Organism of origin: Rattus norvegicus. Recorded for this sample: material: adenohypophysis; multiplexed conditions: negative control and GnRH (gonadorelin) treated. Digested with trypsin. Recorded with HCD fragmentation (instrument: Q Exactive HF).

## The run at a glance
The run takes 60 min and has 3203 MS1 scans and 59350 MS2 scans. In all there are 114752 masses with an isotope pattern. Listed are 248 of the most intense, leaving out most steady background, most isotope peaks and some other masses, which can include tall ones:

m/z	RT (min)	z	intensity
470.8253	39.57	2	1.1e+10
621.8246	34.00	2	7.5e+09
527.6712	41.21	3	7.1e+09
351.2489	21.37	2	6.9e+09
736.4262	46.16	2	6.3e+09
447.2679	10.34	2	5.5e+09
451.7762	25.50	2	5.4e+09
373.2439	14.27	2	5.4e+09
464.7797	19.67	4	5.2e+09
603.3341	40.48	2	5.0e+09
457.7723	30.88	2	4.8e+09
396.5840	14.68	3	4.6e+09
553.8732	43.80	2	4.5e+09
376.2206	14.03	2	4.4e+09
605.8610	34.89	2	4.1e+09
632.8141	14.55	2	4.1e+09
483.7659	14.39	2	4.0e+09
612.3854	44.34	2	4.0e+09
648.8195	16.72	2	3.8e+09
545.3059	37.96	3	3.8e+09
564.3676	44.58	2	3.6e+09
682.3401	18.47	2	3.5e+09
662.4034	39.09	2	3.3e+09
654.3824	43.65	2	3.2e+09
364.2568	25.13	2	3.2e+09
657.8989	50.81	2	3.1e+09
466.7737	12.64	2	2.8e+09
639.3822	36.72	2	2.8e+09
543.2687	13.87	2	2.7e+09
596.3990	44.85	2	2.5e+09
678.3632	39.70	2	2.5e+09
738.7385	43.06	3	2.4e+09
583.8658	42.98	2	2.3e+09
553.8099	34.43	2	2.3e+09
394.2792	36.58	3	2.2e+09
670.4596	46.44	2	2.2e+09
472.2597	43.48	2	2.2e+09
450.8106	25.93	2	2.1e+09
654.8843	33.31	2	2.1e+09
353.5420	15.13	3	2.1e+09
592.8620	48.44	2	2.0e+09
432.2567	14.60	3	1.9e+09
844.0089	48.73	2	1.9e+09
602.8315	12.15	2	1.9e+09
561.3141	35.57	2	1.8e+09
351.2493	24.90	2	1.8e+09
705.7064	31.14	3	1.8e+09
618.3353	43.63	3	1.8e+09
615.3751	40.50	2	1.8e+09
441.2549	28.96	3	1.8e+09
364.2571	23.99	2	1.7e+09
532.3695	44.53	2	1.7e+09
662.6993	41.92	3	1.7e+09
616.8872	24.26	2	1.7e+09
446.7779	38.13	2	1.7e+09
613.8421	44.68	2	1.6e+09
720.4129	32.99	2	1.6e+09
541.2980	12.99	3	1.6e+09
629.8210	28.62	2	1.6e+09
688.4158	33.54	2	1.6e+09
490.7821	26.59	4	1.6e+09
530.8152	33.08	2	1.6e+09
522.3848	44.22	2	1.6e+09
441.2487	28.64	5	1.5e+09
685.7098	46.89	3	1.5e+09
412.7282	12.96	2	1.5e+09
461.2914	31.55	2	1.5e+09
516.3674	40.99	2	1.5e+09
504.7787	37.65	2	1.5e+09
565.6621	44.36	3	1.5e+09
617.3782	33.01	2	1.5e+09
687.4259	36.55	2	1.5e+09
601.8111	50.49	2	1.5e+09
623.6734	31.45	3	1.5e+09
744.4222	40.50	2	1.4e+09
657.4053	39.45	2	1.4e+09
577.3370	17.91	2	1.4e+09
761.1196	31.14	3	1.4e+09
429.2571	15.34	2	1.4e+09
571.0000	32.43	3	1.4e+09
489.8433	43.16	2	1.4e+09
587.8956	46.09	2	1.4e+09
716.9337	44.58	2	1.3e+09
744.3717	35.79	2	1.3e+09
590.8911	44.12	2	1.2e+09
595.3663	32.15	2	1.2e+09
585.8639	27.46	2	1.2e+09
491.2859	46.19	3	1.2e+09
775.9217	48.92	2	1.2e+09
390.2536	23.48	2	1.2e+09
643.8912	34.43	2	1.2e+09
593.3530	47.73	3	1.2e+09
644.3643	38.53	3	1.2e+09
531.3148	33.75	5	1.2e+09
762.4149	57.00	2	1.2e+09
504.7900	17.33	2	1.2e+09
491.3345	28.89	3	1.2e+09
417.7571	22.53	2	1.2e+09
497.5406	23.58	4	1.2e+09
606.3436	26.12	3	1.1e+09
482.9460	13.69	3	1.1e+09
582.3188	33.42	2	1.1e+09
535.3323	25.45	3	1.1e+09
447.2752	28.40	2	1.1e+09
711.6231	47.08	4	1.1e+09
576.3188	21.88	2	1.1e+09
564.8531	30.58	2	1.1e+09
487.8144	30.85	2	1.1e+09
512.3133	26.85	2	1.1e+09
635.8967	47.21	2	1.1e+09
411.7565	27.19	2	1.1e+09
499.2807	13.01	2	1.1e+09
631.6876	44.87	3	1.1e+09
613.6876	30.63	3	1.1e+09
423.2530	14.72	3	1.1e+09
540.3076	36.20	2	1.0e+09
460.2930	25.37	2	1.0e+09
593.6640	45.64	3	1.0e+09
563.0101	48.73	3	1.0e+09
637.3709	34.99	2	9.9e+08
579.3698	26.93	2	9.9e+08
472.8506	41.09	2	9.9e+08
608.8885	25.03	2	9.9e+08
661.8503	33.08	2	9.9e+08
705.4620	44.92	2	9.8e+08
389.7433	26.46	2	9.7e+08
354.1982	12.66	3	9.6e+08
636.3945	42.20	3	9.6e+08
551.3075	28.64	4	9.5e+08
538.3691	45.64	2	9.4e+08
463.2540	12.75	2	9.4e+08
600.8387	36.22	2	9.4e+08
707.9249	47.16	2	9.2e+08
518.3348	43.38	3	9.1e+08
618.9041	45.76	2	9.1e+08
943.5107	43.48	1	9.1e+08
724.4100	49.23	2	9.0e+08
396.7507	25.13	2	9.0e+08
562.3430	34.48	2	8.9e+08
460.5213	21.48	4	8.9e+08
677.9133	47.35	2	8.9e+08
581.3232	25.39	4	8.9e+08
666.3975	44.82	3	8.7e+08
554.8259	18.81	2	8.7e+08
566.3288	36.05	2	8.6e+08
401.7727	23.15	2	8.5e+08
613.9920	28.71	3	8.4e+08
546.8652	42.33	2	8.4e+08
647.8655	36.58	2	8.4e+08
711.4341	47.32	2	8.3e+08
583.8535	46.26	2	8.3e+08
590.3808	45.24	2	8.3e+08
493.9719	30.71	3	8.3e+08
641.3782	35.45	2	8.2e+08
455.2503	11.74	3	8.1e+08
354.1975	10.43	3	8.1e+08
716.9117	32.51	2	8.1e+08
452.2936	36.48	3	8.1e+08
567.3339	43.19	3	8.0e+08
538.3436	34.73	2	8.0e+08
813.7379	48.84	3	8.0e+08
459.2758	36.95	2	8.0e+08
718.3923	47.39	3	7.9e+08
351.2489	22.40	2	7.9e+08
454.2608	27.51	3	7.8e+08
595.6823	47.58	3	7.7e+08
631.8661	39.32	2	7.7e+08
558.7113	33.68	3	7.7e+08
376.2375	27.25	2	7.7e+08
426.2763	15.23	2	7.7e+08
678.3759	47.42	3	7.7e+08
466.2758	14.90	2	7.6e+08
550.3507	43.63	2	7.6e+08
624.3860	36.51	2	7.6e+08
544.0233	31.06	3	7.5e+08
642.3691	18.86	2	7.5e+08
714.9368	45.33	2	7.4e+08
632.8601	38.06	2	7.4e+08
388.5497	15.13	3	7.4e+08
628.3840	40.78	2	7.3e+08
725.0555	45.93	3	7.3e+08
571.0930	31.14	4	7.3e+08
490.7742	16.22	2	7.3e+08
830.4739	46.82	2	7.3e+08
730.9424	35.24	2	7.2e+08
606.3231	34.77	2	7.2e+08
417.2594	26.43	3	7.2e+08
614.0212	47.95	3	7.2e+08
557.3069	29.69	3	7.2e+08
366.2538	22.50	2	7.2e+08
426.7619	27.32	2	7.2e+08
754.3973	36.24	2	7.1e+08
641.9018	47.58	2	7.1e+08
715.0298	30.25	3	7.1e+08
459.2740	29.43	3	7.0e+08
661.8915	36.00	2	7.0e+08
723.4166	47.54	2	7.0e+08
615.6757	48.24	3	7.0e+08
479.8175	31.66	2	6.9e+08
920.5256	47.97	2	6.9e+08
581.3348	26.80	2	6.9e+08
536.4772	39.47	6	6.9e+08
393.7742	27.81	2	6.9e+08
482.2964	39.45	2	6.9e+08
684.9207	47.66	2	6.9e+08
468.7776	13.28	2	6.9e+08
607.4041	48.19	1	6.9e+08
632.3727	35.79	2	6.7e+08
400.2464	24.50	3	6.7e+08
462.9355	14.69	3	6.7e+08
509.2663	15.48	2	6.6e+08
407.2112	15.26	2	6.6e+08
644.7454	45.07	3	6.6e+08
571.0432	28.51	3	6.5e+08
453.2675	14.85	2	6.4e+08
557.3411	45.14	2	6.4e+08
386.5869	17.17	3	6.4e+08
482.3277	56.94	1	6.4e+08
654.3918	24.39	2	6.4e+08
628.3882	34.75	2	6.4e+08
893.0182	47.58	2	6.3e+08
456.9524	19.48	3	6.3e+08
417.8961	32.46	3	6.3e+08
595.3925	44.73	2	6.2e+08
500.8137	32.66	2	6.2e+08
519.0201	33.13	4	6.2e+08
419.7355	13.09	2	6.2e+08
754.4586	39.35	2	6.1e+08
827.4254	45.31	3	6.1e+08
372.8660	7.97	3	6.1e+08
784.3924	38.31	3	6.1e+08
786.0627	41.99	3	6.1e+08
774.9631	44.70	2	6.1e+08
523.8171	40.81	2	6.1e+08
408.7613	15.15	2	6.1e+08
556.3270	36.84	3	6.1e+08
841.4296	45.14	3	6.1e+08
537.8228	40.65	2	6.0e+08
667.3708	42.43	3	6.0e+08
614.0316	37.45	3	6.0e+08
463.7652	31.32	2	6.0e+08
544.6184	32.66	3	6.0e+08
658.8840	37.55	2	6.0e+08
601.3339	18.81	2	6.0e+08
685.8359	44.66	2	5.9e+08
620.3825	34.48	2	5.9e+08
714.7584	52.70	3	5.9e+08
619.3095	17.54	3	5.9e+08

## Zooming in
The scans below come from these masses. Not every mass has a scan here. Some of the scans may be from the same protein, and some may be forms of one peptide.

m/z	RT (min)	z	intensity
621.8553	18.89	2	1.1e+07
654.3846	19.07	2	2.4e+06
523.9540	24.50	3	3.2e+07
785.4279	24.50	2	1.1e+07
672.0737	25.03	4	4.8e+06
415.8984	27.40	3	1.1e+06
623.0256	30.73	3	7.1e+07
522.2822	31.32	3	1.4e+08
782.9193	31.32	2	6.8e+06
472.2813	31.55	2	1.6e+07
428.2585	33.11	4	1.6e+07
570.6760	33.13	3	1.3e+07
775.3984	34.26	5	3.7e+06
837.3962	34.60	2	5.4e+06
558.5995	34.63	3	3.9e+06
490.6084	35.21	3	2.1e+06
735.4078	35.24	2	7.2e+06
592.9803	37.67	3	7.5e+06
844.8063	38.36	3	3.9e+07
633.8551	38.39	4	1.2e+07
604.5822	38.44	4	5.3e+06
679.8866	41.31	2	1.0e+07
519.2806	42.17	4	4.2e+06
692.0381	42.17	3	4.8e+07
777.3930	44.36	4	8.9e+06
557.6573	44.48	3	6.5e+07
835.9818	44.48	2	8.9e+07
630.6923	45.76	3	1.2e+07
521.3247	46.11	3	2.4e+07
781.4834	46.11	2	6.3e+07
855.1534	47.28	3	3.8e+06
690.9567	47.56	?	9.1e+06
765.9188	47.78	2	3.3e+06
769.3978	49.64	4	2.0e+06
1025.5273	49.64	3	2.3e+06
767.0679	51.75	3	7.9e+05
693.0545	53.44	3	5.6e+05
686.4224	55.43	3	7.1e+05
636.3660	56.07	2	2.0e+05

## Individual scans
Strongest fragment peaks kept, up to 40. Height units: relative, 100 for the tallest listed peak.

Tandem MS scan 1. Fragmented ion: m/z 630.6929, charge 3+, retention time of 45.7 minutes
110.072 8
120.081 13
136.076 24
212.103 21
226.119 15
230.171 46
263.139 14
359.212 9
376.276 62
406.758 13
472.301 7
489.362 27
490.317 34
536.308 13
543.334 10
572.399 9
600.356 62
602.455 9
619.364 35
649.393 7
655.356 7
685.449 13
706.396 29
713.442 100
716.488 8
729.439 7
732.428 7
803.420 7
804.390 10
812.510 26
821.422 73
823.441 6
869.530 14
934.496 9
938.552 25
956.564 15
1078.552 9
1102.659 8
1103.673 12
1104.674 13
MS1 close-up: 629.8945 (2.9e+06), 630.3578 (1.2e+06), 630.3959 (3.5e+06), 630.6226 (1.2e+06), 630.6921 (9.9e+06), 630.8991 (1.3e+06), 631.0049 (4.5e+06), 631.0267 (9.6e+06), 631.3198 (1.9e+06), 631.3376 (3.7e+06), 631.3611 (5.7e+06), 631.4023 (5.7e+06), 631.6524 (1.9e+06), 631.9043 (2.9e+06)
Annotated peaks:
376.28	y1
490.32	y2
619.36	y3
706.40	y4
821.42	y5
934.50	y6
1078.55	y8
359.21	b1
472.30	b2
543.33	b3
600.36	b4
713.44	b5
812.51	b6
869.53	b7
956.56	b8
803.42	y5-H2O
804.39	y5-NH3
938.55	b8-H2O
685.45	a5
230.17	tag ion
Leading candidate: [TMT6plex]-ELAGIVGSLN[Deamidated]SENK[TMT6plex], 99%

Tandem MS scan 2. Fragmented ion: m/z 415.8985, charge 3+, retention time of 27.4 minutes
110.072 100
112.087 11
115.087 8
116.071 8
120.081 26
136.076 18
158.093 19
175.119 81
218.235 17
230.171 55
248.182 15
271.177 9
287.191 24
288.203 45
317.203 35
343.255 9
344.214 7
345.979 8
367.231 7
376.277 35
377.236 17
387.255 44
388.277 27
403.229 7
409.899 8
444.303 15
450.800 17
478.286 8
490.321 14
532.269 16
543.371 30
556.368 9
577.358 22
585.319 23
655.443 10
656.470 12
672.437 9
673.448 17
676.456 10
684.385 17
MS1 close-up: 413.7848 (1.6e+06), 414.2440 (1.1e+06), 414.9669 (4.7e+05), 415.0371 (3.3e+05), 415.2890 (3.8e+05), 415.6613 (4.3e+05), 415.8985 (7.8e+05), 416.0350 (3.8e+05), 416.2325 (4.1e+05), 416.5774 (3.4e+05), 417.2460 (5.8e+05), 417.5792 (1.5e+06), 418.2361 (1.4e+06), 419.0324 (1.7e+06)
Annotated peaks:
175.12	y1
288.20	y2
403.23	y3
532.27	y4
377.24	b1
490.32	b2
577.36	b3
158.09	y1-NH3
271.18	y2-NH3
409.90	prec-H2O^3+
110.07	Imm-H
112.09	Imm-R-NH3
120.08	Imm-F
230.17	tag ion
Leading candidate: [TMT6plex]-FLSHEDLR, 99%

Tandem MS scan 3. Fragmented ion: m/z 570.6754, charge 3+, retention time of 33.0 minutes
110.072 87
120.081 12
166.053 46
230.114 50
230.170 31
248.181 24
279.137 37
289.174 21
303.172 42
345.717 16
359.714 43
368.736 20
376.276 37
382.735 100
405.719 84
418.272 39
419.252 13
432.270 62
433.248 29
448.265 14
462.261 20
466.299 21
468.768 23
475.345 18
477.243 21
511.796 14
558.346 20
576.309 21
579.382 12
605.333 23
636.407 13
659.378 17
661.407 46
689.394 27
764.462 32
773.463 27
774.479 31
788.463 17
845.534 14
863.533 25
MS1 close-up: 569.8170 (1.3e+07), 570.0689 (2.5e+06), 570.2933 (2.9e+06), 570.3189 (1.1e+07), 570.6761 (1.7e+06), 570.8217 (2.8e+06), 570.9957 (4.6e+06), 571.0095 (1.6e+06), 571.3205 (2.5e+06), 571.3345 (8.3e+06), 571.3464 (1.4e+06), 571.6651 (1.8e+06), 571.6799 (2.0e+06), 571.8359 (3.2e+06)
Annotated peaks:
376.28	y1
475.35	y2
661.41	y4
845.53	y6
605.33	b3
303.17	b3^2+
359.71	b4^2+
433.25	b5^2+
468.77	b6^2+
110.07	Imm-H
120.08	Imm-F
230.17	tag ion
Leading candidate: [TMT6plex]-HTHLFALGEVK[TMT6plex], 99%
Probably mixed in: [TMT6plex]-SQIHDIVLVGGSTR (3+), giving y5 477.24, b3 558.35, y6 576.31, y7 689.39, y8 788.46

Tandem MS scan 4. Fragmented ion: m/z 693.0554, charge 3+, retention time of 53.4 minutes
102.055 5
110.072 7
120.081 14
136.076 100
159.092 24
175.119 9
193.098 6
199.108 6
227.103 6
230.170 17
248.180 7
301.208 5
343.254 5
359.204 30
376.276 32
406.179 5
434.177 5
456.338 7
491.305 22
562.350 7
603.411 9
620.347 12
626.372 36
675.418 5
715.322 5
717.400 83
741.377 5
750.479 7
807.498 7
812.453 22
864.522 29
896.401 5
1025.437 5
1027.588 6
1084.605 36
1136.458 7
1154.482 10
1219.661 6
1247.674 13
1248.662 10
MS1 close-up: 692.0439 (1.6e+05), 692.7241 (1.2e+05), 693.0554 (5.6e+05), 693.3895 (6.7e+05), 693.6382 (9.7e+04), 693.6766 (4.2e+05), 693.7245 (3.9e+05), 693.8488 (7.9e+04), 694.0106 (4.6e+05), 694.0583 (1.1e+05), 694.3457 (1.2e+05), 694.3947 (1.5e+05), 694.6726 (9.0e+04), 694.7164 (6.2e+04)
Annotated peaks:
376.28	y1
491.31	y2
620.35	y3
717.40	y4
359.20	y4^2+
343.25	b1
456.34	b2
603.41	b3
750.48	b4
807.50	b5
864.52	b6
1027.59	b7
1084.61	b8
1247.67	b9
199.11	internal PE-CO
227.10	internal PE
102.06	Imm-E
120.08	Imm-F
136.08	Imm-Y
230.17	tag ion
Leading candidate: [TMT6plex]-LIFFGGYGYLPEDK[TMT6plex], 99%

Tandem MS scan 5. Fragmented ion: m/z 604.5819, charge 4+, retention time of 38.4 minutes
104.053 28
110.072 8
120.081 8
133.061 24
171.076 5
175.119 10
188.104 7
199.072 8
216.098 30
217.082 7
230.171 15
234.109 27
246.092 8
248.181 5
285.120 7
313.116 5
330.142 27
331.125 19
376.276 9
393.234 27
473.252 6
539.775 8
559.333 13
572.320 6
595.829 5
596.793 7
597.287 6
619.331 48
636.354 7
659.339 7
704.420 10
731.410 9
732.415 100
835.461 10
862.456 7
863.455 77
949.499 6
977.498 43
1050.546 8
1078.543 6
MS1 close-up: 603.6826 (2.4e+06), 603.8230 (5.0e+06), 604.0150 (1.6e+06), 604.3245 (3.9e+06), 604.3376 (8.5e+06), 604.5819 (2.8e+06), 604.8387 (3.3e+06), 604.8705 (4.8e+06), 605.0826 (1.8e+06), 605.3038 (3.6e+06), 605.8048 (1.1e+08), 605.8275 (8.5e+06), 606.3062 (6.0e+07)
Annotated peaks:
175.12	y1
559.33	y7^2+
473.25	b2
659.34	b3
110.07	Imm-H
120.08	Imm-F
230.17	tag ion
Leading candidate: [TMT6plex]-NEWIQFNHPYVEK[TMT6plex]PR, 90%

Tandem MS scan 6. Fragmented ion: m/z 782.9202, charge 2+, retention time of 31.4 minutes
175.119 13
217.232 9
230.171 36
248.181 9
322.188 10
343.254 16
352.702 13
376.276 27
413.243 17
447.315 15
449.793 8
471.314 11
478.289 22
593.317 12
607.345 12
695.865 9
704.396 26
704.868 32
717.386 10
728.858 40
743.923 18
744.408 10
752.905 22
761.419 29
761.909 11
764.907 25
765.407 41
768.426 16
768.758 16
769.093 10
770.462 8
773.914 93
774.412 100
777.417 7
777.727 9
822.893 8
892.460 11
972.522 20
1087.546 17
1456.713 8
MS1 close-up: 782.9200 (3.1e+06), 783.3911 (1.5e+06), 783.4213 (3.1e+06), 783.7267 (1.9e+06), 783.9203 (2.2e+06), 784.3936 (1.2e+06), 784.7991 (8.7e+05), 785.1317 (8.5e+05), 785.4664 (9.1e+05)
Annotated peaks:
175.12	y1
322.19	y2
478.29	y3
593.32	y4
343.25	b1
471.31	b2
770.46	b5
972.52	b7
1087.55	b8
695.87	b10^2+
773.91	prec-H2O^2+
774.41	prec-NH3^2+
230.17	tag ion
Leading candidate: [TMT6plex]-LQGLESDDRFR, 99%

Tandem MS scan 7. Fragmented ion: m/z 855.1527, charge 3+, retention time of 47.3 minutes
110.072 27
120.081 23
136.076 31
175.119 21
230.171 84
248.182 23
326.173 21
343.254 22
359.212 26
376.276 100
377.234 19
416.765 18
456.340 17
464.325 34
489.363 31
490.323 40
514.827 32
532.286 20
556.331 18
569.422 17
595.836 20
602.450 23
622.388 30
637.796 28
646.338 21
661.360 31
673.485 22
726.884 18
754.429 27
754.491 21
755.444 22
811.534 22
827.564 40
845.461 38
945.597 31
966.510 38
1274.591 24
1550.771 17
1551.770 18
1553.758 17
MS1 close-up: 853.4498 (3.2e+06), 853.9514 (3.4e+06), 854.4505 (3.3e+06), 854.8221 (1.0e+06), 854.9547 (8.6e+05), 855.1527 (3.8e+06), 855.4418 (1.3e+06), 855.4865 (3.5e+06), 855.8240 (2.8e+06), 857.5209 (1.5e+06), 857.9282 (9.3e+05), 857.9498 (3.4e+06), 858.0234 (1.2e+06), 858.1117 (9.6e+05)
Annotated peaks:
376.28	y1
489.36	y2
602.45	y3
673.49	y4
945.60	y7
556.33	b3
754.43	b5
966.51	b7
326.17	internal PVE
230.17	tag ion
Leading candidate: [TMT6plex]-QPTPTPDPVEVEVGNTALLK[TMT6plex], 90%

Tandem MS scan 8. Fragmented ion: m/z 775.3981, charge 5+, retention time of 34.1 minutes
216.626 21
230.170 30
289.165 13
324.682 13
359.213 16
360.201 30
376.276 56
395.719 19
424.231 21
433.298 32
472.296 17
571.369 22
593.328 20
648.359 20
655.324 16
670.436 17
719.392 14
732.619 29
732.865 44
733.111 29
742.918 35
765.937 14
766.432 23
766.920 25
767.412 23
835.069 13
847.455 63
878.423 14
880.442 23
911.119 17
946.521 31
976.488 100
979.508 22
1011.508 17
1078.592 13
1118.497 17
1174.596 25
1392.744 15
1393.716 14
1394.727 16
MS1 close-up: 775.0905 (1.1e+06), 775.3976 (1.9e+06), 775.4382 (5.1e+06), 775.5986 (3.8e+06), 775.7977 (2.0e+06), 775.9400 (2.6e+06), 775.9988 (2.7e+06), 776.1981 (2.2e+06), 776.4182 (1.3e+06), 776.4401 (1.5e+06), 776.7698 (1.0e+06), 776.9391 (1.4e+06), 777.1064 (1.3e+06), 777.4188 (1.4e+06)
Annotated peaks:
376.28	y1
433.30	y2
835.07	y18^3+
911.12	y20^3+
976.49	y22^3+
648.36	b4
719.39	b5
847.46	b7
946.52	b8
230.17	tag ion
Leading candidate: [TMT6plex]-SIM[Oxidation]AAAGVPVVEGYHGNDQSDEC[Carbamidomethyl]LK[TMT6plex]EHAGK[TMT6plex], 90%
Probably mixed in: [TMT6plex]-EIVVGSNMDK[TMT6plex] (2+), giving b2 472.30, b3 571.37, b4 670.44, y6 880.44, y7 979.51, b9 1174.60

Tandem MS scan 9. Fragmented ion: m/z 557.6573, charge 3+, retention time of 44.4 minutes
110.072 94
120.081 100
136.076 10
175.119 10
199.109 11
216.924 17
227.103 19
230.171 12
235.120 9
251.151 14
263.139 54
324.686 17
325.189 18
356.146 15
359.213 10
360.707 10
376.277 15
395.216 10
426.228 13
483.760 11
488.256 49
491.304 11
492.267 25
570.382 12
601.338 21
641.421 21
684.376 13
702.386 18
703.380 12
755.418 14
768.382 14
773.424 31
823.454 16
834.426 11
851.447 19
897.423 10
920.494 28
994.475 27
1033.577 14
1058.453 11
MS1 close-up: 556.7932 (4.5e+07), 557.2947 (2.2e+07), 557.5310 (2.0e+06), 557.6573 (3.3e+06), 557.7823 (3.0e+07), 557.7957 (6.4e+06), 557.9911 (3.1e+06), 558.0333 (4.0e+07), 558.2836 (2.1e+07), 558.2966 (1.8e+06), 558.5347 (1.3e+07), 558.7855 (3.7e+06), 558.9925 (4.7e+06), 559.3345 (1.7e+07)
Annotated peaks:
376.28	y1
491.30	y2
755.42	y4
570.38	b3
641.42	b4
120.08	Imm-F
136.08	Imm-Y
230.17	tag ion
Leading candidate: [TMT6plex]-LVQAFQYTDK[TMT6plex], 99%

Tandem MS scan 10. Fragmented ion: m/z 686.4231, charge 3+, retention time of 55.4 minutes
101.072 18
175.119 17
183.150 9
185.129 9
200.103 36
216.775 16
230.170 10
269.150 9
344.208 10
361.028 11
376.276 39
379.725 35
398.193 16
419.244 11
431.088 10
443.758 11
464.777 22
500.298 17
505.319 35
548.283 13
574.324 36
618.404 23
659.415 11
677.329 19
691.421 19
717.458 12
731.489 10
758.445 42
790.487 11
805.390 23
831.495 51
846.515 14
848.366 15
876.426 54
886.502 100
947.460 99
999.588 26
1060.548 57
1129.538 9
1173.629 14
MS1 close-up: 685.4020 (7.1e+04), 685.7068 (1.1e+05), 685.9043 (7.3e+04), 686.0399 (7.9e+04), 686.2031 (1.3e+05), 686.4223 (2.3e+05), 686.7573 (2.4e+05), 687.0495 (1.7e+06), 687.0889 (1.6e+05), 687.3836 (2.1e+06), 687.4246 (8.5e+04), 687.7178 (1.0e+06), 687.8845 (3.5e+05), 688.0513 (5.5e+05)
Annotated peaks:
376.28	y1
505.32	y2
618.40	y3
731.49	y4
846.52	y5
717.46	b5
831.50	b6
999.59	y7-NH3
500.30	y7-NH3^2+
230.17	tag ion
Leading candidate: [TMT6plex]-VFIGANPLAVDLLEK[TMT6plex], 95%

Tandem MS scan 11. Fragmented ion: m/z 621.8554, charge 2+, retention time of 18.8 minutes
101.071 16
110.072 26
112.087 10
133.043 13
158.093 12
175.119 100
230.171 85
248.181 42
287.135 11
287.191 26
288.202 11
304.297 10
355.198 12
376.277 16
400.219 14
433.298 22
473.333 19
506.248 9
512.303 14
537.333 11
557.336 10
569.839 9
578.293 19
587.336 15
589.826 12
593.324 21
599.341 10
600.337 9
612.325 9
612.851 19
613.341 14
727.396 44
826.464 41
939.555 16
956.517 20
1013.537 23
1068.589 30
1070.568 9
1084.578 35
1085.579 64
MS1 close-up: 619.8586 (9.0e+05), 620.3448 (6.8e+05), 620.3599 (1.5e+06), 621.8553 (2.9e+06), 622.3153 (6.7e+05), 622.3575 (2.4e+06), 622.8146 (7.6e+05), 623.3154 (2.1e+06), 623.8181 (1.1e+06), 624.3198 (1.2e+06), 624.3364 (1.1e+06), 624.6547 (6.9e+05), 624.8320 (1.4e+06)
Annotated peaks:
175.12	y1
956.52	y8
287.19	b1
512.30	b3
599.34	b4
727.40	b5
826.46	b6
939.56	b7
1068.59	b8
158.09	y1-NH3
287.14	y2-NH3
400.22	y3-NH3
612.85	prec-H2O^2+
613.34	prec-NH3^2+
101.07	Imm-Q
112.09	Imm-R-NH3
230.17	tag ion
Leading candidate: [TMT6plex]-GPQSQVLER, 99%

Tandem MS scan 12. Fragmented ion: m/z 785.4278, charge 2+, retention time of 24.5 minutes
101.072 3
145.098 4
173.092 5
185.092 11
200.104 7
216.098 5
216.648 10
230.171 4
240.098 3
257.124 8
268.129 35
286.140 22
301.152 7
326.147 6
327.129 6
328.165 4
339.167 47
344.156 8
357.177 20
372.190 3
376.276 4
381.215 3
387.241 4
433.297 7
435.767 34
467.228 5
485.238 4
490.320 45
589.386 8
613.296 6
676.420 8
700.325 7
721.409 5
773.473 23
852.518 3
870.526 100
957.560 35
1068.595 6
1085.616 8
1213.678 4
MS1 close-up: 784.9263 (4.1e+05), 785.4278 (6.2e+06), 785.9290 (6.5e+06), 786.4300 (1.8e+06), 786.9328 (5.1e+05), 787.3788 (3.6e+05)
Annotated peaks:
376.28	y1
433.30	y2
490.32	y3
589.39	y4
676.42	y5
773.47	y6
870.53	y7
435.77	y7^2+
957.56	y8
1085.62	y9
1213.68	y10
185.09	b2
286.14	b3
357.18	b4
485.24	b5
613.30	b6
700.33	b7
852.52	y7-H2O
1068.60	y9-NH3
268.13	b3-H2O
339.17	b4-H2O
467.23	b5-H2O
145.10	internal AT-CO
173.09	internal AT
200.10	internal AQ
216.10	internal QS
257.12	internal QQ
301.15	internal TAQ
326.15	internal QQS-H2O
344.16	internal QQS
372.19	internal ATAQ
381.22	internal PPSV
101.07	Imm-Q
230.17	tag ion
Leading candidate: [Acetyl]-AATAQQSPPSVGGK[TMT6plex], 99%

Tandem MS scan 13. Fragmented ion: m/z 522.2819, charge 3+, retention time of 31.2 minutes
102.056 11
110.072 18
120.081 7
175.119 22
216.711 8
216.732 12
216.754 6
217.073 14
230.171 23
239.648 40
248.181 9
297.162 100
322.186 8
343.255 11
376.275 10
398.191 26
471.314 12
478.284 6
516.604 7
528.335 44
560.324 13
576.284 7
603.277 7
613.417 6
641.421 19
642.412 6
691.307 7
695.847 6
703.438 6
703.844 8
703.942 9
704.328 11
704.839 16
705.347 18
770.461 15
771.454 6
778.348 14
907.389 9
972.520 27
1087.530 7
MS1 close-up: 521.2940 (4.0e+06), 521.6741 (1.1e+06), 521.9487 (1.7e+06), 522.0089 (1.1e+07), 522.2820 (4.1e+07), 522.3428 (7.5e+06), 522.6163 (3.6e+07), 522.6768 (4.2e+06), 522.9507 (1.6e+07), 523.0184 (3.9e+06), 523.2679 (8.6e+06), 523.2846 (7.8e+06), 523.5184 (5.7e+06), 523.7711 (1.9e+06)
The same neutral mass as scan 6, in a different charge state and at about the same time. Shared peaks include that scan's b1, b2, b5, b7, y1, y2 and y3.
Annotated peaks:
175.12	y1
322.19	y2
478.28	y3
239.65	y3^2+
297.16	y4^2+
398.19	y6^2+
343.26	b1
471.31	b2
528.34	b3
641.42	b4
770.46	b5
972.52	b7
576.28	y4-NH3
778.35	y6-NH3
907.39	y7-NH3
603.28	y10-NH3^2+
516.60	prec-NH3^3+
102.06	Imm-E
120.08	Imm-F
230.17	tag ion
Leading candidate: [TMT6plex]-LQGLESDDRFR, 99%

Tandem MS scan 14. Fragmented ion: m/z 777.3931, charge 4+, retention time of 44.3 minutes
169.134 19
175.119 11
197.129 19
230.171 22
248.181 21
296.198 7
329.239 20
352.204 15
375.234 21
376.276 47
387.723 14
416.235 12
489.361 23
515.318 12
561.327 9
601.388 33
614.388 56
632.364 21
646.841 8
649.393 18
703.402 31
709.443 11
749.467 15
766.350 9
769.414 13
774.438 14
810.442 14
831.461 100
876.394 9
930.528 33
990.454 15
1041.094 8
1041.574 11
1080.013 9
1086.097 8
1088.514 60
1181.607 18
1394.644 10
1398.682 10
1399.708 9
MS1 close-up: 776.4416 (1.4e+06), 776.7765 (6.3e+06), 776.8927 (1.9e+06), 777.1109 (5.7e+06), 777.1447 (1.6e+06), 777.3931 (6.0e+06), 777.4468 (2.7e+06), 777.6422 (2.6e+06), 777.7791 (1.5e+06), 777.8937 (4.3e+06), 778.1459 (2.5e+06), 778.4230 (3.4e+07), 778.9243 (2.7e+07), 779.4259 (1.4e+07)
Annotated peaks:
376.28	y1
489.36	y2
649.39	y3
1394.64	y10
766.35	y11^2+
876.39	y13^2+
990.45	y15^2+
1088.51	y17^2+
561.33	b3
632.36	b4
703.40	b5
774.44	b6
831.46	b7
930.53	b8
169.13	internal VP-CO
197.13	internal VP
296.20	internal VPV
230.17	tag ion
Leading candidate: [TMT6plex]-SIMAAAGVPVVEGYHGNDQSDEC[Carbamidomethyl]LK[TMT6plex] picked at isotope +1, 99%

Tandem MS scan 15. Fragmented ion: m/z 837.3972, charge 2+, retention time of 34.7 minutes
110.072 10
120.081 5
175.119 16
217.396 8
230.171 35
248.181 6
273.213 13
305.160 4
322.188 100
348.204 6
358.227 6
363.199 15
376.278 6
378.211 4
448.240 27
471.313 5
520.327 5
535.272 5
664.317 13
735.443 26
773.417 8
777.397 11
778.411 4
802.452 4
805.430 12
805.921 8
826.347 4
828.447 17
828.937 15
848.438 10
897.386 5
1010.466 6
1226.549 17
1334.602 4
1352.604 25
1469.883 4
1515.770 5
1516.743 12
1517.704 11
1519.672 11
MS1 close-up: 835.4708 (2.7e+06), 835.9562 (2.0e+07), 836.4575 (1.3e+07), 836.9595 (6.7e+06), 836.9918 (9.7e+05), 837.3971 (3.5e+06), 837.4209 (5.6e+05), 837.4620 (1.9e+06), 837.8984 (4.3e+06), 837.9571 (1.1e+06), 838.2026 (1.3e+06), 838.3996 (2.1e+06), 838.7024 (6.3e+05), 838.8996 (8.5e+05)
Annotated peaks:
175.12	y1
322.19	y2
826.35	y7
897.39	y8
1010.47	y9
1226.55	y11
448.24	b1
535.27	b2
664.32	b3
777.40	b4
848.44	b5
1352.60	b10
305.16	y2-NH3
1334.60	b10-H2O
120.08	Imm-F
230.17	tag ion
Leading candidate: [TMT6plex]-W[Dioxidation]SELAGC[Carbamidomethyl]TADFR, 90%

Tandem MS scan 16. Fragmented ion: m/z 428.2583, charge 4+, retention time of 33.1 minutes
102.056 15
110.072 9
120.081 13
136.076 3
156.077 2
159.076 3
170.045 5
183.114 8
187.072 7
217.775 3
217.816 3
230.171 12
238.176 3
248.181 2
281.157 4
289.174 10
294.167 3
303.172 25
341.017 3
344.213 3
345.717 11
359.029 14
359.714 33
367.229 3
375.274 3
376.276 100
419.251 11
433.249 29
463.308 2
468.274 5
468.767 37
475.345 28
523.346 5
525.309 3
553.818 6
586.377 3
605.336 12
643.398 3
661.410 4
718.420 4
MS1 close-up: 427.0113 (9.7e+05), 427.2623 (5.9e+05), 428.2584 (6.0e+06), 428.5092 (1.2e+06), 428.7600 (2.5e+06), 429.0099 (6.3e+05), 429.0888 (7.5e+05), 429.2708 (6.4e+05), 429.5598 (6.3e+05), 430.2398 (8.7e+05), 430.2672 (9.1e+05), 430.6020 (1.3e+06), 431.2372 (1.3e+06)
The same neutral mass as scan 3, in a different charge state and at about the same time. The peaks in common include scan 3's b3, b3^2+, b4^2+, b5^2+, b6^2+, y1, y2 and y4.
Annotated peaks:
376.28	y1
475.35	y2
238.18	y2^2+
661.41	y4
367.23	b1
468.27	b2
605.34	b3
303.17	b3^2+
718.42	b4
359.71	b4^2+
433.25	b5^2+
468.77	b6^2+
525.31	b7^2+
553.82	b8^2+
586.38	y3-H2O
643.40	y4-H2O
294.17	b3-H2O^2+
159.08	internal GE-CO
187.07	internal GE
102.06	Imm-E
110.07	Imm-H
120.08	Imm-F
230.17	tag ion
Leading candidate: [TMT6plex]-HTHLFALGEVK[TMT6plex], 99%

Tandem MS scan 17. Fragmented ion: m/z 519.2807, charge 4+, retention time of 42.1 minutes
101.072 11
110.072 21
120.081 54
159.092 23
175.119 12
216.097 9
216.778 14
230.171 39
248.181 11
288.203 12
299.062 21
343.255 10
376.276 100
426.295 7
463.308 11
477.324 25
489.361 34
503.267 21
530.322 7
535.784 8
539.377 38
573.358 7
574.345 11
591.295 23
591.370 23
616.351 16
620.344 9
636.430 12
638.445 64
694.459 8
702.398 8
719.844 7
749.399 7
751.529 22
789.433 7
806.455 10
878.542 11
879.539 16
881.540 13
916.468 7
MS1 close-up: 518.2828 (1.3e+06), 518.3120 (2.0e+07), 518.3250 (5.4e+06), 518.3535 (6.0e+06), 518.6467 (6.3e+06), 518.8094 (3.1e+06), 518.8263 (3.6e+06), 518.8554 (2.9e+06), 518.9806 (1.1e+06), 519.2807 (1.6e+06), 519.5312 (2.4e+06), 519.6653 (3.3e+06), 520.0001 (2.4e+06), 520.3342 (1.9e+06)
Annotated peaks:
376.28	y1
489.36	y2
636.43	y3
503.27	b3
616.35	b4
916.47	b6
591.30	b8^2+
719.84	b10^2+
101.07	Imm-Q
110.07	Imm-H
120.08	Imm-F
159.09	Imm-W
230.17	tag ion
Leading candidate: [TMT6plex]-EGSIWNHQPC[Carbamidomethyl]FLK[TMT6plex], 99%

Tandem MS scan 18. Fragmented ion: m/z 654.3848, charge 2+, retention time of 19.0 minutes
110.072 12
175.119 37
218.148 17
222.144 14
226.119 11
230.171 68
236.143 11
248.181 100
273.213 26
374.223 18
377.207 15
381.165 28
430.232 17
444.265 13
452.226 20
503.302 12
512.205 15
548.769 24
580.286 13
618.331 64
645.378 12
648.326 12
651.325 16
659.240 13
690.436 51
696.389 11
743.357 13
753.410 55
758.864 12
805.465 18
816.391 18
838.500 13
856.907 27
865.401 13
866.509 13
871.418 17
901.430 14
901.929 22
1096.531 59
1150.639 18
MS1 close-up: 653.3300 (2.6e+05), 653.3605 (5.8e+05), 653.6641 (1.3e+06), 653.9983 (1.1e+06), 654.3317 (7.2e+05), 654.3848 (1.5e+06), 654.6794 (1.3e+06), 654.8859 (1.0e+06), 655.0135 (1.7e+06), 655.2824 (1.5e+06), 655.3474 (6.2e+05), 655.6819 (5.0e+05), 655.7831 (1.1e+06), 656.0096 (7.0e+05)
Annotated peaks: none
Leading candidate: none found

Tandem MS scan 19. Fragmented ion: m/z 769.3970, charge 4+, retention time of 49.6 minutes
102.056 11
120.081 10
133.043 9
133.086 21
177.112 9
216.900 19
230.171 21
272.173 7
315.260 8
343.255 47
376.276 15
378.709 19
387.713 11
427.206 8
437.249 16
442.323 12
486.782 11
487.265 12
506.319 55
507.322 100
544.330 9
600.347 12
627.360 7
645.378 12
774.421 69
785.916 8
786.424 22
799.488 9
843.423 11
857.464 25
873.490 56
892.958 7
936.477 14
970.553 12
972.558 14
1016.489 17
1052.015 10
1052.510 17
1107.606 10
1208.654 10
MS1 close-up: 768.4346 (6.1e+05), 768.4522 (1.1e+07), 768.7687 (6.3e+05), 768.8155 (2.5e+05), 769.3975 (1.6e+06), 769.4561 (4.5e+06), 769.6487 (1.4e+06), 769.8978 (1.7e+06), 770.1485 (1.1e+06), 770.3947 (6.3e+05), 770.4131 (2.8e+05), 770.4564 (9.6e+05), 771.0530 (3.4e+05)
Annotated peaks:
272.17	y2
487.27	y4
600.35	y5
786.42	y6
857.46	y7
970.55	y8
1107.61	y9
1208.65	y10
785.92	y13^2+
843.42	y14^2+
892.96	y15^2+
936.48	y16^2+
1016.49	y17^2+
1052.02	y18^2+
544.33	b3
645.38	b4
774.42	b5
873.49	b6
972.56	b7
102.06	Imm-E
120.08	Imm-F
133.04	Imm-C(cam)
230.17	tag ion
1052.51	y18^2+ M+1
Leading candidate: [TMT6plex]-SINTEVVAC[Carbamidomethyl]SVDSQFTHLAWINTPR, 98%

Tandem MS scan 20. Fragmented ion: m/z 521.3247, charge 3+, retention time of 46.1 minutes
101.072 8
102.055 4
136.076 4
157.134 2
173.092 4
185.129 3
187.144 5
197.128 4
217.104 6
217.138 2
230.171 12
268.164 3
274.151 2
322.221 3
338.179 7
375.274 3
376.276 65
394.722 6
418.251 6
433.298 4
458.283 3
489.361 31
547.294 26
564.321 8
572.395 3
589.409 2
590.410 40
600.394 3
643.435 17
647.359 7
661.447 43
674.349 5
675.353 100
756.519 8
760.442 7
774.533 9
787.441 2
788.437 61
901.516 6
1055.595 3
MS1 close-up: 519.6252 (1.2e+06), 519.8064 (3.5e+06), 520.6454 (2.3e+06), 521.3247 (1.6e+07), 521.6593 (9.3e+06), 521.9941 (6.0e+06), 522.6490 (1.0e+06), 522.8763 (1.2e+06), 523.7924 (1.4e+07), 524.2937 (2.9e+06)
Annotated peaks:
376.28	y1
489.36	y2
590.41	y3
661.45	y4
774.53	y5
418.25	b2
547.29	b3
675.35	b4
788.44	b5
901.52	b6
572.40	y3-H2O
643.44	y4-H2O
322.22	y4-H2O^2+
756.52	y5-H2O
1055.60	b8-H2O
647.36	a4
760.44	a5
157.13	internal LA-CO
173.09	internal AT
185.13	internal LA
101.07	Imm-Q
102.06	Imm-E
230.17	tag ion
Leading candidate: [TMT6plex]-STEQILATLK[TMT6plex], 99%

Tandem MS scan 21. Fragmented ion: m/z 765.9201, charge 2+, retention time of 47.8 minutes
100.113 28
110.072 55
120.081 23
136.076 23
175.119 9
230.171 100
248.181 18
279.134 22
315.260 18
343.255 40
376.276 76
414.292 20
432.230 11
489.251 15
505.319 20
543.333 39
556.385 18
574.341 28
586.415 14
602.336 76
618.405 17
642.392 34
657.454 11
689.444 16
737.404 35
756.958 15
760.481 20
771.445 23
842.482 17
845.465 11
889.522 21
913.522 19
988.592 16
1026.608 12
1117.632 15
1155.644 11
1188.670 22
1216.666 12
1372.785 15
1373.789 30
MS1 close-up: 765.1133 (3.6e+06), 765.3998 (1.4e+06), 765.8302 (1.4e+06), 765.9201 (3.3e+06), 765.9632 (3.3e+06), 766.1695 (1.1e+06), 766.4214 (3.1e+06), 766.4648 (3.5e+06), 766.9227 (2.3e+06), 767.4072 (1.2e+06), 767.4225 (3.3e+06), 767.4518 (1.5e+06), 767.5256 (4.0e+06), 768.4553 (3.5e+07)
Annotated peaks: none
Leading candidate: unknown
Part of the spectrum fits: [TMT6plex]-LAEVEAALEK[TMT6plex] (2+), giving y1 376.28, b2 414.29, y2 505.32, b3 543.33, y3 618.41, y4 689.44, y5 760.48, b5 771.45, b6 842.48, y6 889.52, b7 913.52, y7 988.59, b8 1026.61, y8 1117.63, b9 1155.64, y9 1188.67

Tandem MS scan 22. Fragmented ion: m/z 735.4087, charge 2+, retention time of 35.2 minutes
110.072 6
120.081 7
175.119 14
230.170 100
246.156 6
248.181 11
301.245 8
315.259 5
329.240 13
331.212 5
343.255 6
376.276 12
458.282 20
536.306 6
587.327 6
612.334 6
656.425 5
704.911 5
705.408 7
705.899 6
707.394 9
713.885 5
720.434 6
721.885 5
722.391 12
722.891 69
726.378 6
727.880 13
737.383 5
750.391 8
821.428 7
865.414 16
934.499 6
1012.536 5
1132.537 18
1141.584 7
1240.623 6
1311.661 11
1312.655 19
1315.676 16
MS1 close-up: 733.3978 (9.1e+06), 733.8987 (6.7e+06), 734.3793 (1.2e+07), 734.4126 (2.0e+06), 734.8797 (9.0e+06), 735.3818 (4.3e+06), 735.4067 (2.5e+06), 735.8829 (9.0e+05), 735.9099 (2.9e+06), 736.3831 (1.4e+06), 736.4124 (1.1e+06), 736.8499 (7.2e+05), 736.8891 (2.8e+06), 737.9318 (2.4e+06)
Annotated peaks:
376.28	y1
536.31	y2
720.43	y4
1012.54	y6
1141.58	y7
329.24	b1
458.28	b2
750.39	b4
821.43	b5
934.50	b6
301.25	a1
722.39	a4
230.17	tag ion
Leading candidate: [TMT6plex]-VEYEALC[Carbamidomethyl]K[TMT6plex], 99%

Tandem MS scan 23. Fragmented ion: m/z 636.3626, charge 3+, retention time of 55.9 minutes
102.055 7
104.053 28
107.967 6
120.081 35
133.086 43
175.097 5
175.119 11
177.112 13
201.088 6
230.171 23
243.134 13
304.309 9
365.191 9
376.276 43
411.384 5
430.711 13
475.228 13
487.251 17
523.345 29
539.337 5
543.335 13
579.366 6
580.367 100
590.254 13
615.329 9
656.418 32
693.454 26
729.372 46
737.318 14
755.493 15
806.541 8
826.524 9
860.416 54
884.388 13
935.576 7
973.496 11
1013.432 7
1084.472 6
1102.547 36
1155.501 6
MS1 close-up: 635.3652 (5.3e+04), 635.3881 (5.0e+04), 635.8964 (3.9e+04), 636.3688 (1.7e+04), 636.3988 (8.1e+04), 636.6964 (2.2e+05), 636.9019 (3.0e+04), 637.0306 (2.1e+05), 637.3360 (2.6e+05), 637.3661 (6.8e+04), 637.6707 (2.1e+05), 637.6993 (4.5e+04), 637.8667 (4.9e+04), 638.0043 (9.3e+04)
Annotated peaks: none
Leading candidate: no peptide assigned
Part of the spectrum fits: [TMT6plex]-IAELVAAEFFDQGDR (3+), giving y1 175.12, y4 475.23, b3 543.34, y5 590.25, b4 656.42, y6 737.32, b6 826.52, y7 884.39, y8 1013.43, y9 1084.47, y10 1155.50

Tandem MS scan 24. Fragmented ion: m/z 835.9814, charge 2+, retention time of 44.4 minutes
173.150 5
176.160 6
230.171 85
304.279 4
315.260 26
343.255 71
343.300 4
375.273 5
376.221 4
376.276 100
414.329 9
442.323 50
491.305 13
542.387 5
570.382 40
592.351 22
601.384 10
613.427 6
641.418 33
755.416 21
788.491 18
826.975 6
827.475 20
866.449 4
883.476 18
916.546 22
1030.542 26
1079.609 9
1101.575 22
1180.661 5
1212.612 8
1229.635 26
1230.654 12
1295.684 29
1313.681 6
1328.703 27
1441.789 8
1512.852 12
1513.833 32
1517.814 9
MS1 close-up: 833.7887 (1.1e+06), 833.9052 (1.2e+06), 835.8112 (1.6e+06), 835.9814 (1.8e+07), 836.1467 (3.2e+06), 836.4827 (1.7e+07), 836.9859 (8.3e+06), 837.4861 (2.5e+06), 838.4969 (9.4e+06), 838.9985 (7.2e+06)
The same neutral mass as scan 9, at another charge and at about the same time. The peaks in common include that scan's b3, b4, y1, y2 and y4.
Annotated peaks:
376.28	y1
491.31	y2
592.35	y3
755.42	y4
883.48	y5
1030.54	y6
1101.58	y7
1229.64	y8
1328.70	y9
343.26	b1
442.32	b2
570.38	b3
641.42	b4
788.49	b5
916.55	b6
1079.61	b7
1180.66	b8
1295.68	b9
866.45	y5-NH3
1212.61	y8-NH3
315.26	a1
414.33	a2
542.39	a3
613.43	a4
826.98	prec-H2O^2+
827.48	prec-NH3^2+
230.17	tag ion
Leading candidate: [TMT6plex]-LVQAFQYTDK[TMT6plex], 99%

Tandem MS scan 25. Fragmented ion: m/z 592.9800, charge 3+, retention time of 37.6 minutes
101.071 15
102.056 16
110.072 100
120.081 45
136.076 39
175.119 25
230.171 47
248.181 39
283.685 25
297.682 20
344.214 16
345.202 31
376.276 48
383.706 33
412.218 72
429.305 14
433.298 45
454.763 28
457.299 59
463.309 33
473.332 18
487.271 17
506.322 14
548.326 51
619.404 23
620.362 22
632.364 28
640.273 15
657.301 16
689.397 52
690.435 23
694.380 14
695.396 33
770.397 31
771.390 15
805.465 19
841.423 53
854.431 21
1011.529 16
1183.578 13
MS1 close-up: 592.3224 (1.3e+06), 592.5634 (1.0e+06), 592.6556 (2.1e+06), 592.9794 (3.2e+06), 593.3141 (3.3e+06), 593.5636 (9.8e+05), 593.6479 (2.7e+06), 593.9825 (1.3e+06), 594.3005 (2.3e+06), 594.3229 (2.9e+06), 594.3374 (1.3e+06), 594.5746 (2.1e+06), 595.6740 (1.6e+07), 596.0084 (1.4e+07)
Annotated peaks:
175.12	y1
657.30	y4
841.42	y6
1011.53	y8
1183.58	y10
344.21	b1
457.30	b2
297.68	b3^2+
383.71	b5^2+
412.22	b6^2+
640.27	y4-NH3
429.31	a2
110.07	Imm-H
136.08	Imm-Y
230.17	tag ion
Leading candidate: [TMT6plex]-NLHGDGIALW[Dioxidation]YTR, 85%

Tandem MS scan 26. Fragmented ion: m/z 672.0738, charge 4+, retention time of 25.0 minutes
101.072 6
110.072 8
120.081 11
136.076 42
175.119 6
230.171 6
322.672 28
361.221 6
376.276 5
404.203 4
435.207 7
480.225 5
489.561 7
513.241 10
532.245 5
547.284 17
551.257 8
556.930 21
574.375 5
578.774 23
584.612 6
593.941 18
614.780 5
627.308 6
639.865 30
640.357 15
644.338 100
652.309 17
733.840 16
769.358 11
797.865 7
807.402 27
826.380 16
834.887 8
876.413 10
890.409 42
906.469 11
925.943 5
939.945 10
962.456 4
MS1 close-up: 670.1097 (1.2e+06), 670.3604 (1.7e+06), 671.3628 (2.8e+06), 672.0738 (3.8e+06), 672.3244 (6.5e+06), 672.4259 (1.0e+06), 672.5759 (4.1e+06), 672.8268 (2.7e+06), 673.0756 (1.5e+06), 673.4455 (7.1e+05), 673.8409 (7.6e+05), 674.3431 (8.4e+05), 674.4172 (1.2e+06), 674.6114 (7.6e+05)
Annotated peaks:
175.12	y1
361.22	y3
547.28	y5
644.34	y6
322.67	y6^2+
807.40	y7
404.20	y7^2+
906.47	y8
578.77	b7^2+
652.31	b8^2+
435.21	b8^3+
733.84	b9^2+
489.56	b9^3+
769.36	b10^2+
513.24	b10^3+
797.87	b11^2+
532.25	b11^3+
826.38	b12^2+
551.26	b12^3+
890.41	b13^2+
593.94	b13^3+
939.95	b14^2+
627.31	y6-NH3
101.07	Imm-Q
110.07	Imm-H
120.08	Imm-F
136.08	Imm-Y
230.17	tag ion
Leading candidate: [TMT6plex]-TRENEC[Carbamidomethyl]HFYAGGQVYPGEVSR, 99%

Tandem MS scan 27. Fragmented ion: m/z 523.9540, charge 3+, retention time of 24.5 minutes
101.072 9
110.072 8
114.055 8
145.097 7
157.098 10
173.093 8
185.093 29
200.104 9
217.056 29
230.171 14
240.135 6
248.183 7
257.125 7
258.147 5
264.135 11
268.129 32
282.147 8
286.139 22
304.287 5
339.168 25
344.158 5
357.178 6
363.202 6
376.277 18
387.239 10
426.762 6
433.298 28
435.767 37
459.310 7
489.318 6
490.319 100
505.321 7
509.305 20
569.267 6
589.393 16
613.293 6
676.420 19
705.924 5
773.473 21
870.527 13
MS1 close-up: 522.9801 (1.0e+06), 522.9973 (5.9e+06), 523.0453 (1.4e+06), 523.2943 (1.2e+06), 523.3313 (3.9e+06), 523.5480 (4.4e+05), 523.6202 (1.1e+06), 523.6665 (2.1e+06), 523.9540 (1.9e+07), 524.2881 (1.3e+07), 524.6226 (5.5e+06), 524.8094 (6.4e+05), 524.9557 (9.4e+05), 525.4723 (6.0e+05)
The same neutral mass as scan 12, at another charge and at about the same time. The peaks in common include that scan's y1, y2, y3, y4, y5, y6, y7 and y7^2+.
Annotated peaks:
376.28	y1
433.30	y2
490.32	y3
589.39	y4
676.42	y5
773.47	y6
387.24	y6^2+
870.53	y7
435.77	y7^2+
114.06	b1
185.09	b2
286.14	b3
357.18	b4
613.29	b6
426.76	y7-H2O^2+
268.13	b3-H2O
339.17	b4-H2O
157.10	a2
258.15	a3
145.10	internal AT-CO
173.09	internal AT
200.10	internal AQ
257.13	internal QQ
264.14	internal SPP-H2O
282.15	internal SPP
344.16	internal QQS
101.07	Imm-Q
230.17	tag ion
Leading candidate: [Acetyl]-AATAQQSPPSVGGK[TMT6plex], 99%

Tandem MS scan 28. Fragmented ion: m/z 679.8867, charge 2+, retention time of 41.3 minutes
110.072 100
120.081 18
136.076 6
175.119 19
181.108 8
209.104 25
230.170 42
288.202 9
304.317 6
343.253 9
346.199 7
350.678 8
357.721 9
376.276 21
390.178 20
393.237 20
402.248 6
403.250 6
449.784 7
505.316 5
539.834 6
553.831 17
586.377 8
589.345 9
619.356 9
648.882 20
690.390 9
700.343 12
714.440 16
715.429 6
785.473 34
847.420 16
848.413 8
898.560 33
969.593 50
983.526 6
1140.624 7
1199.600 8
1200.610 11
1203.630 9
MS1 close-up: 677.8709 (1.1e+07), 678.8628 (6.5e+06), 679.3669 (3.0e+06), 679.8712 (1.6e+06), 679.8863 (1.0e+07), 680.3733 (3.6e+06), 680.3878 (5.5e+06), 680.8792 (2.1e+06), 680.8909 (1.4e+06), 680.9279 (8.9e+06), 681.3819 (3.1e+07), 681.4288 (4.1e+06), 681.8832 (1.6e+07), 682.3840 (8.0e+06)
Annotated peaks:
390.18	y3
343.25	b1
586.38	b4
714.44	b5
785.47	b6
898.56	b7
969.59	b8
553.83	b9^2+
589.35	b10^2+
181.11	internal AH-CO
209.10	internal AH
110.07	Imm-H
136.08	Imm-Y
230.17	tag ion
Leading candidate: [TMT6plex]-ITAAQALAHAY, 99%

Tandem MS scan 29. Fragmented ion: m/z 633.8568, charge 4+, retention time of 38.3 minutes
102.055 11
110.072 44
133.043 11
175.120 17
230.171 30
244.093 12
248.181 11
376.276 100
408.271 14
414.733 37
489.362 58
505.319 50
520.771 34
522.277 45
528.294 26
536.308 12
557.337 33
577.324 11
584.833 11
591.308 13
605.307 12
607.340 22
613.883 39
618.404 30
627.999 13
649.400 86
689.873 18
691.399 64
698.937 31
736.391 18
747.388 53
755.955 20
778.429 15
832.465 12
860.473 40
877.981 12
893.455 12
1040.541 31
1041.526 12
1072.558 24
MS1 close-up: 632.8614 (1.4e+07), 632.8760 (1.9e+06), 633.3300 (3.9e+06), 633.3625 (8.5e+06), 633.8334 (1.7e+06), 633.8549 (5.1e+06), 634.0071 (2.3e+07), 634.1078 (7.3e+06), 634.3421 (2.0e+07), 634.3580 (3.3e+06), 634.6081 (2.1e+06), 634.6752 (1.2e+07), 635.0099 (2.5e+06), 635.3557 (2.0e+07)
Annotated peaks:
376.28	y1
489.36	y2
618.40	y3
778.43	y4
893.46	y5
408.27	b3^2+
557.34	b6^2+
613.88	b7^2+
649.40	b8^2+
698.94	b9^2+
755.96	b10^2+
877.98	b12^2+
102.06	Imm-E
133.04	Imm-C(cam)
230.17	tag ion
Leading candidate: [TMT6plex]-DLK[TMT6plex]PSNLAVNEDC[Carbamidomethyl]ELK[TMT6plex], 99%

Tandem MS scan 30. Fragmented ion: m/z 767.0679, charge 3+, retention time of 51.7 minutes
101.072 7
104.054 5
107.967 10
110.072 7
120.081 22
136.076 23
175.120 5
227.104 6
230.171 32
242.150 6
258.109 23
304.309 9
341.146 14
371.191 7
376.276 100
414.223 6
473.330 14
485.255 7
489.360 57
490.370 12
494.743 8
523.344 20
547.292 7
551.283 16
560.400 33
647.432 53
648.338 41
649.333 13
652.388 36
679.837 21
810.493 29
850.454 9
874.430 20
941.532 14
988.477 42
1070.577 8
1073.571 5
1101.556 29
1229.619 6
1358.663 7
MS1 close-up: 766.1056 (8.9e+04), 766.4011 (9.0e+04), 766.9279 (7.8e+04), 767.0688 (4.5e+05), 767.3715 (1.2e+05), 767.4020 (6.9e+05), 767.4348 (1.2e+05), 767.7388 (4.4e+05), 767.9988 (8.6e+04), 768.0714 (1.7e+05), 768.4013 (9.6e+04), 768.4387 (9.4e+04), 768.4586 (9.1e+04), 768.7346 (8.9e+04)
Annotated peaks:
376.28	y1
489.36	y2
560.40	y3
647.43	y4
810.49	y5
941.53	y6
1070.58	y7
547.29	b2
648.34	b3
874.43	b5
988.48	b6
1101.56	b7
1229.62	b8
1358.66	b9
1073.57	a7
227.10	internal PE
242.15	internal IQ
258.11	internal QE
341.15	internal PEN
371.19	internal IQE
101.07	Imm-Q
104.05	Imm-M
136.08	Imm-Y
230.17	tag ion
Leading candidate: [TMT6plex]-WMTPENIQEMYSAIK[TMT6plex], 99%

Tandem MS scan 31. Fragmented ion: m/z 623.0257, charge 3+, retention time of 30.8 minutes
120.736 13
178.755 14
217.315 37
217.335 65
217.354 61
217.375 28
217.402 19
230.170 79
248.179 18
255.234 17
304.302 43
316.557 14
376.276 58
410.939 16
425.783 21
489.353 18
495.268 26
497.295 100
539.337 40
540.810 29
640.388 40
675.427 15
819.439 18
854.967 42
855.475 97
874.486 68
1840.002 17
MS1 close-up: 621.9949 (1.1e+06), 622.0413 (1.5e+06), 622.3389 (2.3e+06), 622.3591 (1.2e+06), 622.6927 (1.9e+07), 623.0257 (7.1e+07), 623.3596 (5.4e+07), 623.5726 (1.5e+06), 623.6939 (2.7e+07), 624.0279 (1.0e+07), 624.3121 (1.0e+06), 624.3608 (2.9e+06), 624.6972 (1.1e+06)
Annotated peaks:
376.28	y1
539.34	y2
640.39	y3
874.49	y5
495.27	y6^2+
497.30	b4^2+
540.81	b5^2+
230.17	tag ion
Leading candidate: [TMT6plex]-K[TMT6plex]QYDSFTYK[TMT6plex], 99%

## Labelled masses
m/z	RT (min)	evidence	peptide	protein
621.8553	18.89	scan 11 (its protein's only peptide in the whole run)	[TMT6plex]-GPQSQVLER	Protein prune homolog 2 (A6I0J1) (rests on one peptide)
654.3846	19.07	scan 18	unknown	-
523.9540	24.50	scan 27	[Acetyl]-AATAQQSPPSVGGK[TMT6plex]	THUMP domain containing 1 (A0ABK0LET2)
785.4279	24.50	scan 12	[Acetyl]-AATAQQSPPSVGGK[TMT6plex]	THUMP domain containing 1 (A0ABK0LET2)
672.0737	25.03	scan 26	[TMT6plex]-TRENEC[Carbamidomethyl]HFYAGGQVYPGEVSR	Prdx4
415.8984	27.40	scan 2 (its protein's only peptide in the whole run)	[TMT6plex]-FLSHEDLR	Znf335 (rests on one peptide)
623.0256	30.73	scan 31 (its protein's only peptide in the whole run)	[TMT6plex]-K[TMT6plex]QYDSFTYK[TMT6plex]	Tmed3 (rests on one peptide)
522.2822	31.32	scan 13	[TMT6plex]-LQGLESDDRFR	Prdx4
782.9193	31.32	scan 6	[TMT6plex]-LQGLESDDRFR	Prdx4
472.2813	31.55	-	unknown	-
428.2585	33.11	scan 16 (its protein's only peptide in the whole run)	[TMT6plex]-HTHLFALGEVK[TMT6plex]	Kng1 (rests on one peptide)
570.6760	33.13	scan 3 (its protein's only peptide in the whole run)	[TMT6plex]-HTHLFALGEVK[TMT6plex]	Kng1 (rests on one peptide)
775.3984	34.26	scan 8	[TMT6plex]-SIM[Oxidation]AAAGVPVVEGYHGNDQSDEC[Carbamidomethyl]LK[TMT6plex]EHAGK[TMT6plex]	Mccc1
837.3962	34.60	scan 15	[TMT6plex]-W[Dioxidation]SELAGC[Carbamidomethyl]TADFR	Lman2
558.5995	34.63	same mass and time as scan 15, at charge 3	[TMT6plex]-W[Dioxidation]SELAGC[Carbamidomethyl]TADFR	Lman2
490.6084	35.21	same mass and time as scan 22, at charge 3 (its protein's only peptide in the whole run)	[TMT6plex]-VEYEALC[Carbamidomethyl]K[TMT6plex]	Ift20 (rests on one peptide)
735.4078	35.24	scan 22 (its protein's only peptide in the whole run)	[TMT6plex]-VEYEALC[Carbamidomethyl]K[TMT6plex]	Ift20 (rests on one peptide)
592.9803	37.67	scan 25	[TMT6plex]-NLHGDGIALW[Dioxidation]YTR	Lman2
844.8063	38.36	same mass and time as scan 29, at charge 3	[TMT6plex]-DLK[TMT6plex]PSNLAVNEDC[Carbamidomethyl]ELK[TMT6plex]	Mapk14
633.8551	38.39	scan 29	[TMT6plex]-DLK[TMT6plex]PSNLAVNEDC[Carbamidomethyl]ELK[TMT6plex]	Mapk14
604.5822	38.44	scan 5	[TMT6plex]-NEWIQFNHPYVEK[TMT6plex]PR	Klhdc2
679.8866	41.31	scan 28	[TMT6plex]-ITAAQALAHAY	Mapk14
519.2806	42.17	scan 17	[TMT6plex]-EGSIWNHQPC[Carbamidomethyl]FLK[TMT6plex]	Lman2
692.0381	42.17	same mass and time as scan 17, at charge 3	[TMT6plex]-EGSIWNHQPC[Carbamidomethyl]FLK[TMT6plex]	Lman2
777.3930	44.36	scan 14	[TMT6plex]-SIMAAAGVPVVEGYHGNDQSDEC[Carbamidomethyl]LK[TMT6plex] picked at isotope +1	Mccc1
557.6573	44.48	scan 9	[TMT6plex]-LVQAFQYTDK[TMT6plex]	Prdx4
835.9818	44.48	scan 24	[TMT6plex]-LVQAFQYTDK[TMT6plex]	Prdx4
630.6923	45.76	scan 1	[TMT6plex]-ELAGIVGSLN[Deamidated]SENK[TMT6plex]	THUMP domain containing 1 (A0ABK0LET2)
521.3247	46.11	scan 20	[TMT6plex]-STEQILATLK[TMT6plex]	Prpf19
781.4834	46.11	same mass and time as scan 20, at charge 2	[TMT6plex]-STEQILATLK[TMT6plex]	Prpf19
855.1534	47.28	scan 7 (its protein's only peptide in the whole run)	[TMT6plex]-QPTPTPDPVEVEVGNTALLK[TMT6plex]	Mcam (rests on one peptide)
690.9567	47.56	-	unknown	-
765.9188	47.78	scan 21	unknown	-
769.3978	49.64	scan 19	[TMT6plex]-SINTEVVAC[Carbamidomethyl]SVDSQFTHLAWINTPR	Prdx4
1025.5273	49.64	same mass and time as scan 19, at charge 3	[TMT6plex]-SINTEVVAC[Carbamidomethyl]SVDSQFTHLAWINTPR	Prdx4
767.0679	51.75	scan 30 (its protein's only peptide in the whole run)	[TMT6plex]-WMTPENIQEMYSAIK[TMT6plex]	P4htm (rests on one peptide)
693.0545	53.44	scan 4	[TMT6plex]-LIFFGGYGYLPEDK[TMT6plex]	Klhdc2
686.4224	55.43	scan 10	[TMT6plex]-VFIGANPLAVDLLEK[TMT6plex]	Mapk14
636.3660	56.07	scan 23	unknown	-

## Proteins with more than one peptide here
- Scans 1, 12 and 27: 2 peptides of THUMP domain containing 1 (AABR07005588.1, A0ABK0LET2). These scans cover residues 2-15 and 216-229 of its 354 residues.
- Scans 4 and 5: 2 peptides of Kelch domain-containing protein 2 (Klhdc2, Q3KRE6). These scans cover residues 157-170 and 305-319 of its 406 residues.
- Scans 6, 9, 13, 19, 24 and 26: 4 peptides of Peroxiredoxin-4 (Prdx4, Q9Z0V5). These scans cover residues 37-68, 142-166 and 233-242 of its 273 residues.
- Scans 8 and 14: 2 peptides of Methylcrotonoyl-CoA carboxylase subunit alpha, mitochondrial (Mccc1, Q5I0C3). These scans cover residues 164-193 of its 715 residues.
- Scans 10, 28 and 29: 3 peptides of Mitogen-activated protein kinase 14 (Mapk14, P70618). These scans cover residues 150-165, 273-287 and 297-307 of its 360 residues.
- Scans 15, 17 and 25: 3 peptides of Lman2 protein (Lman2, B0BNG3). These scans cover residues 100-112, 129-141 and 198-209 of its 358 residues.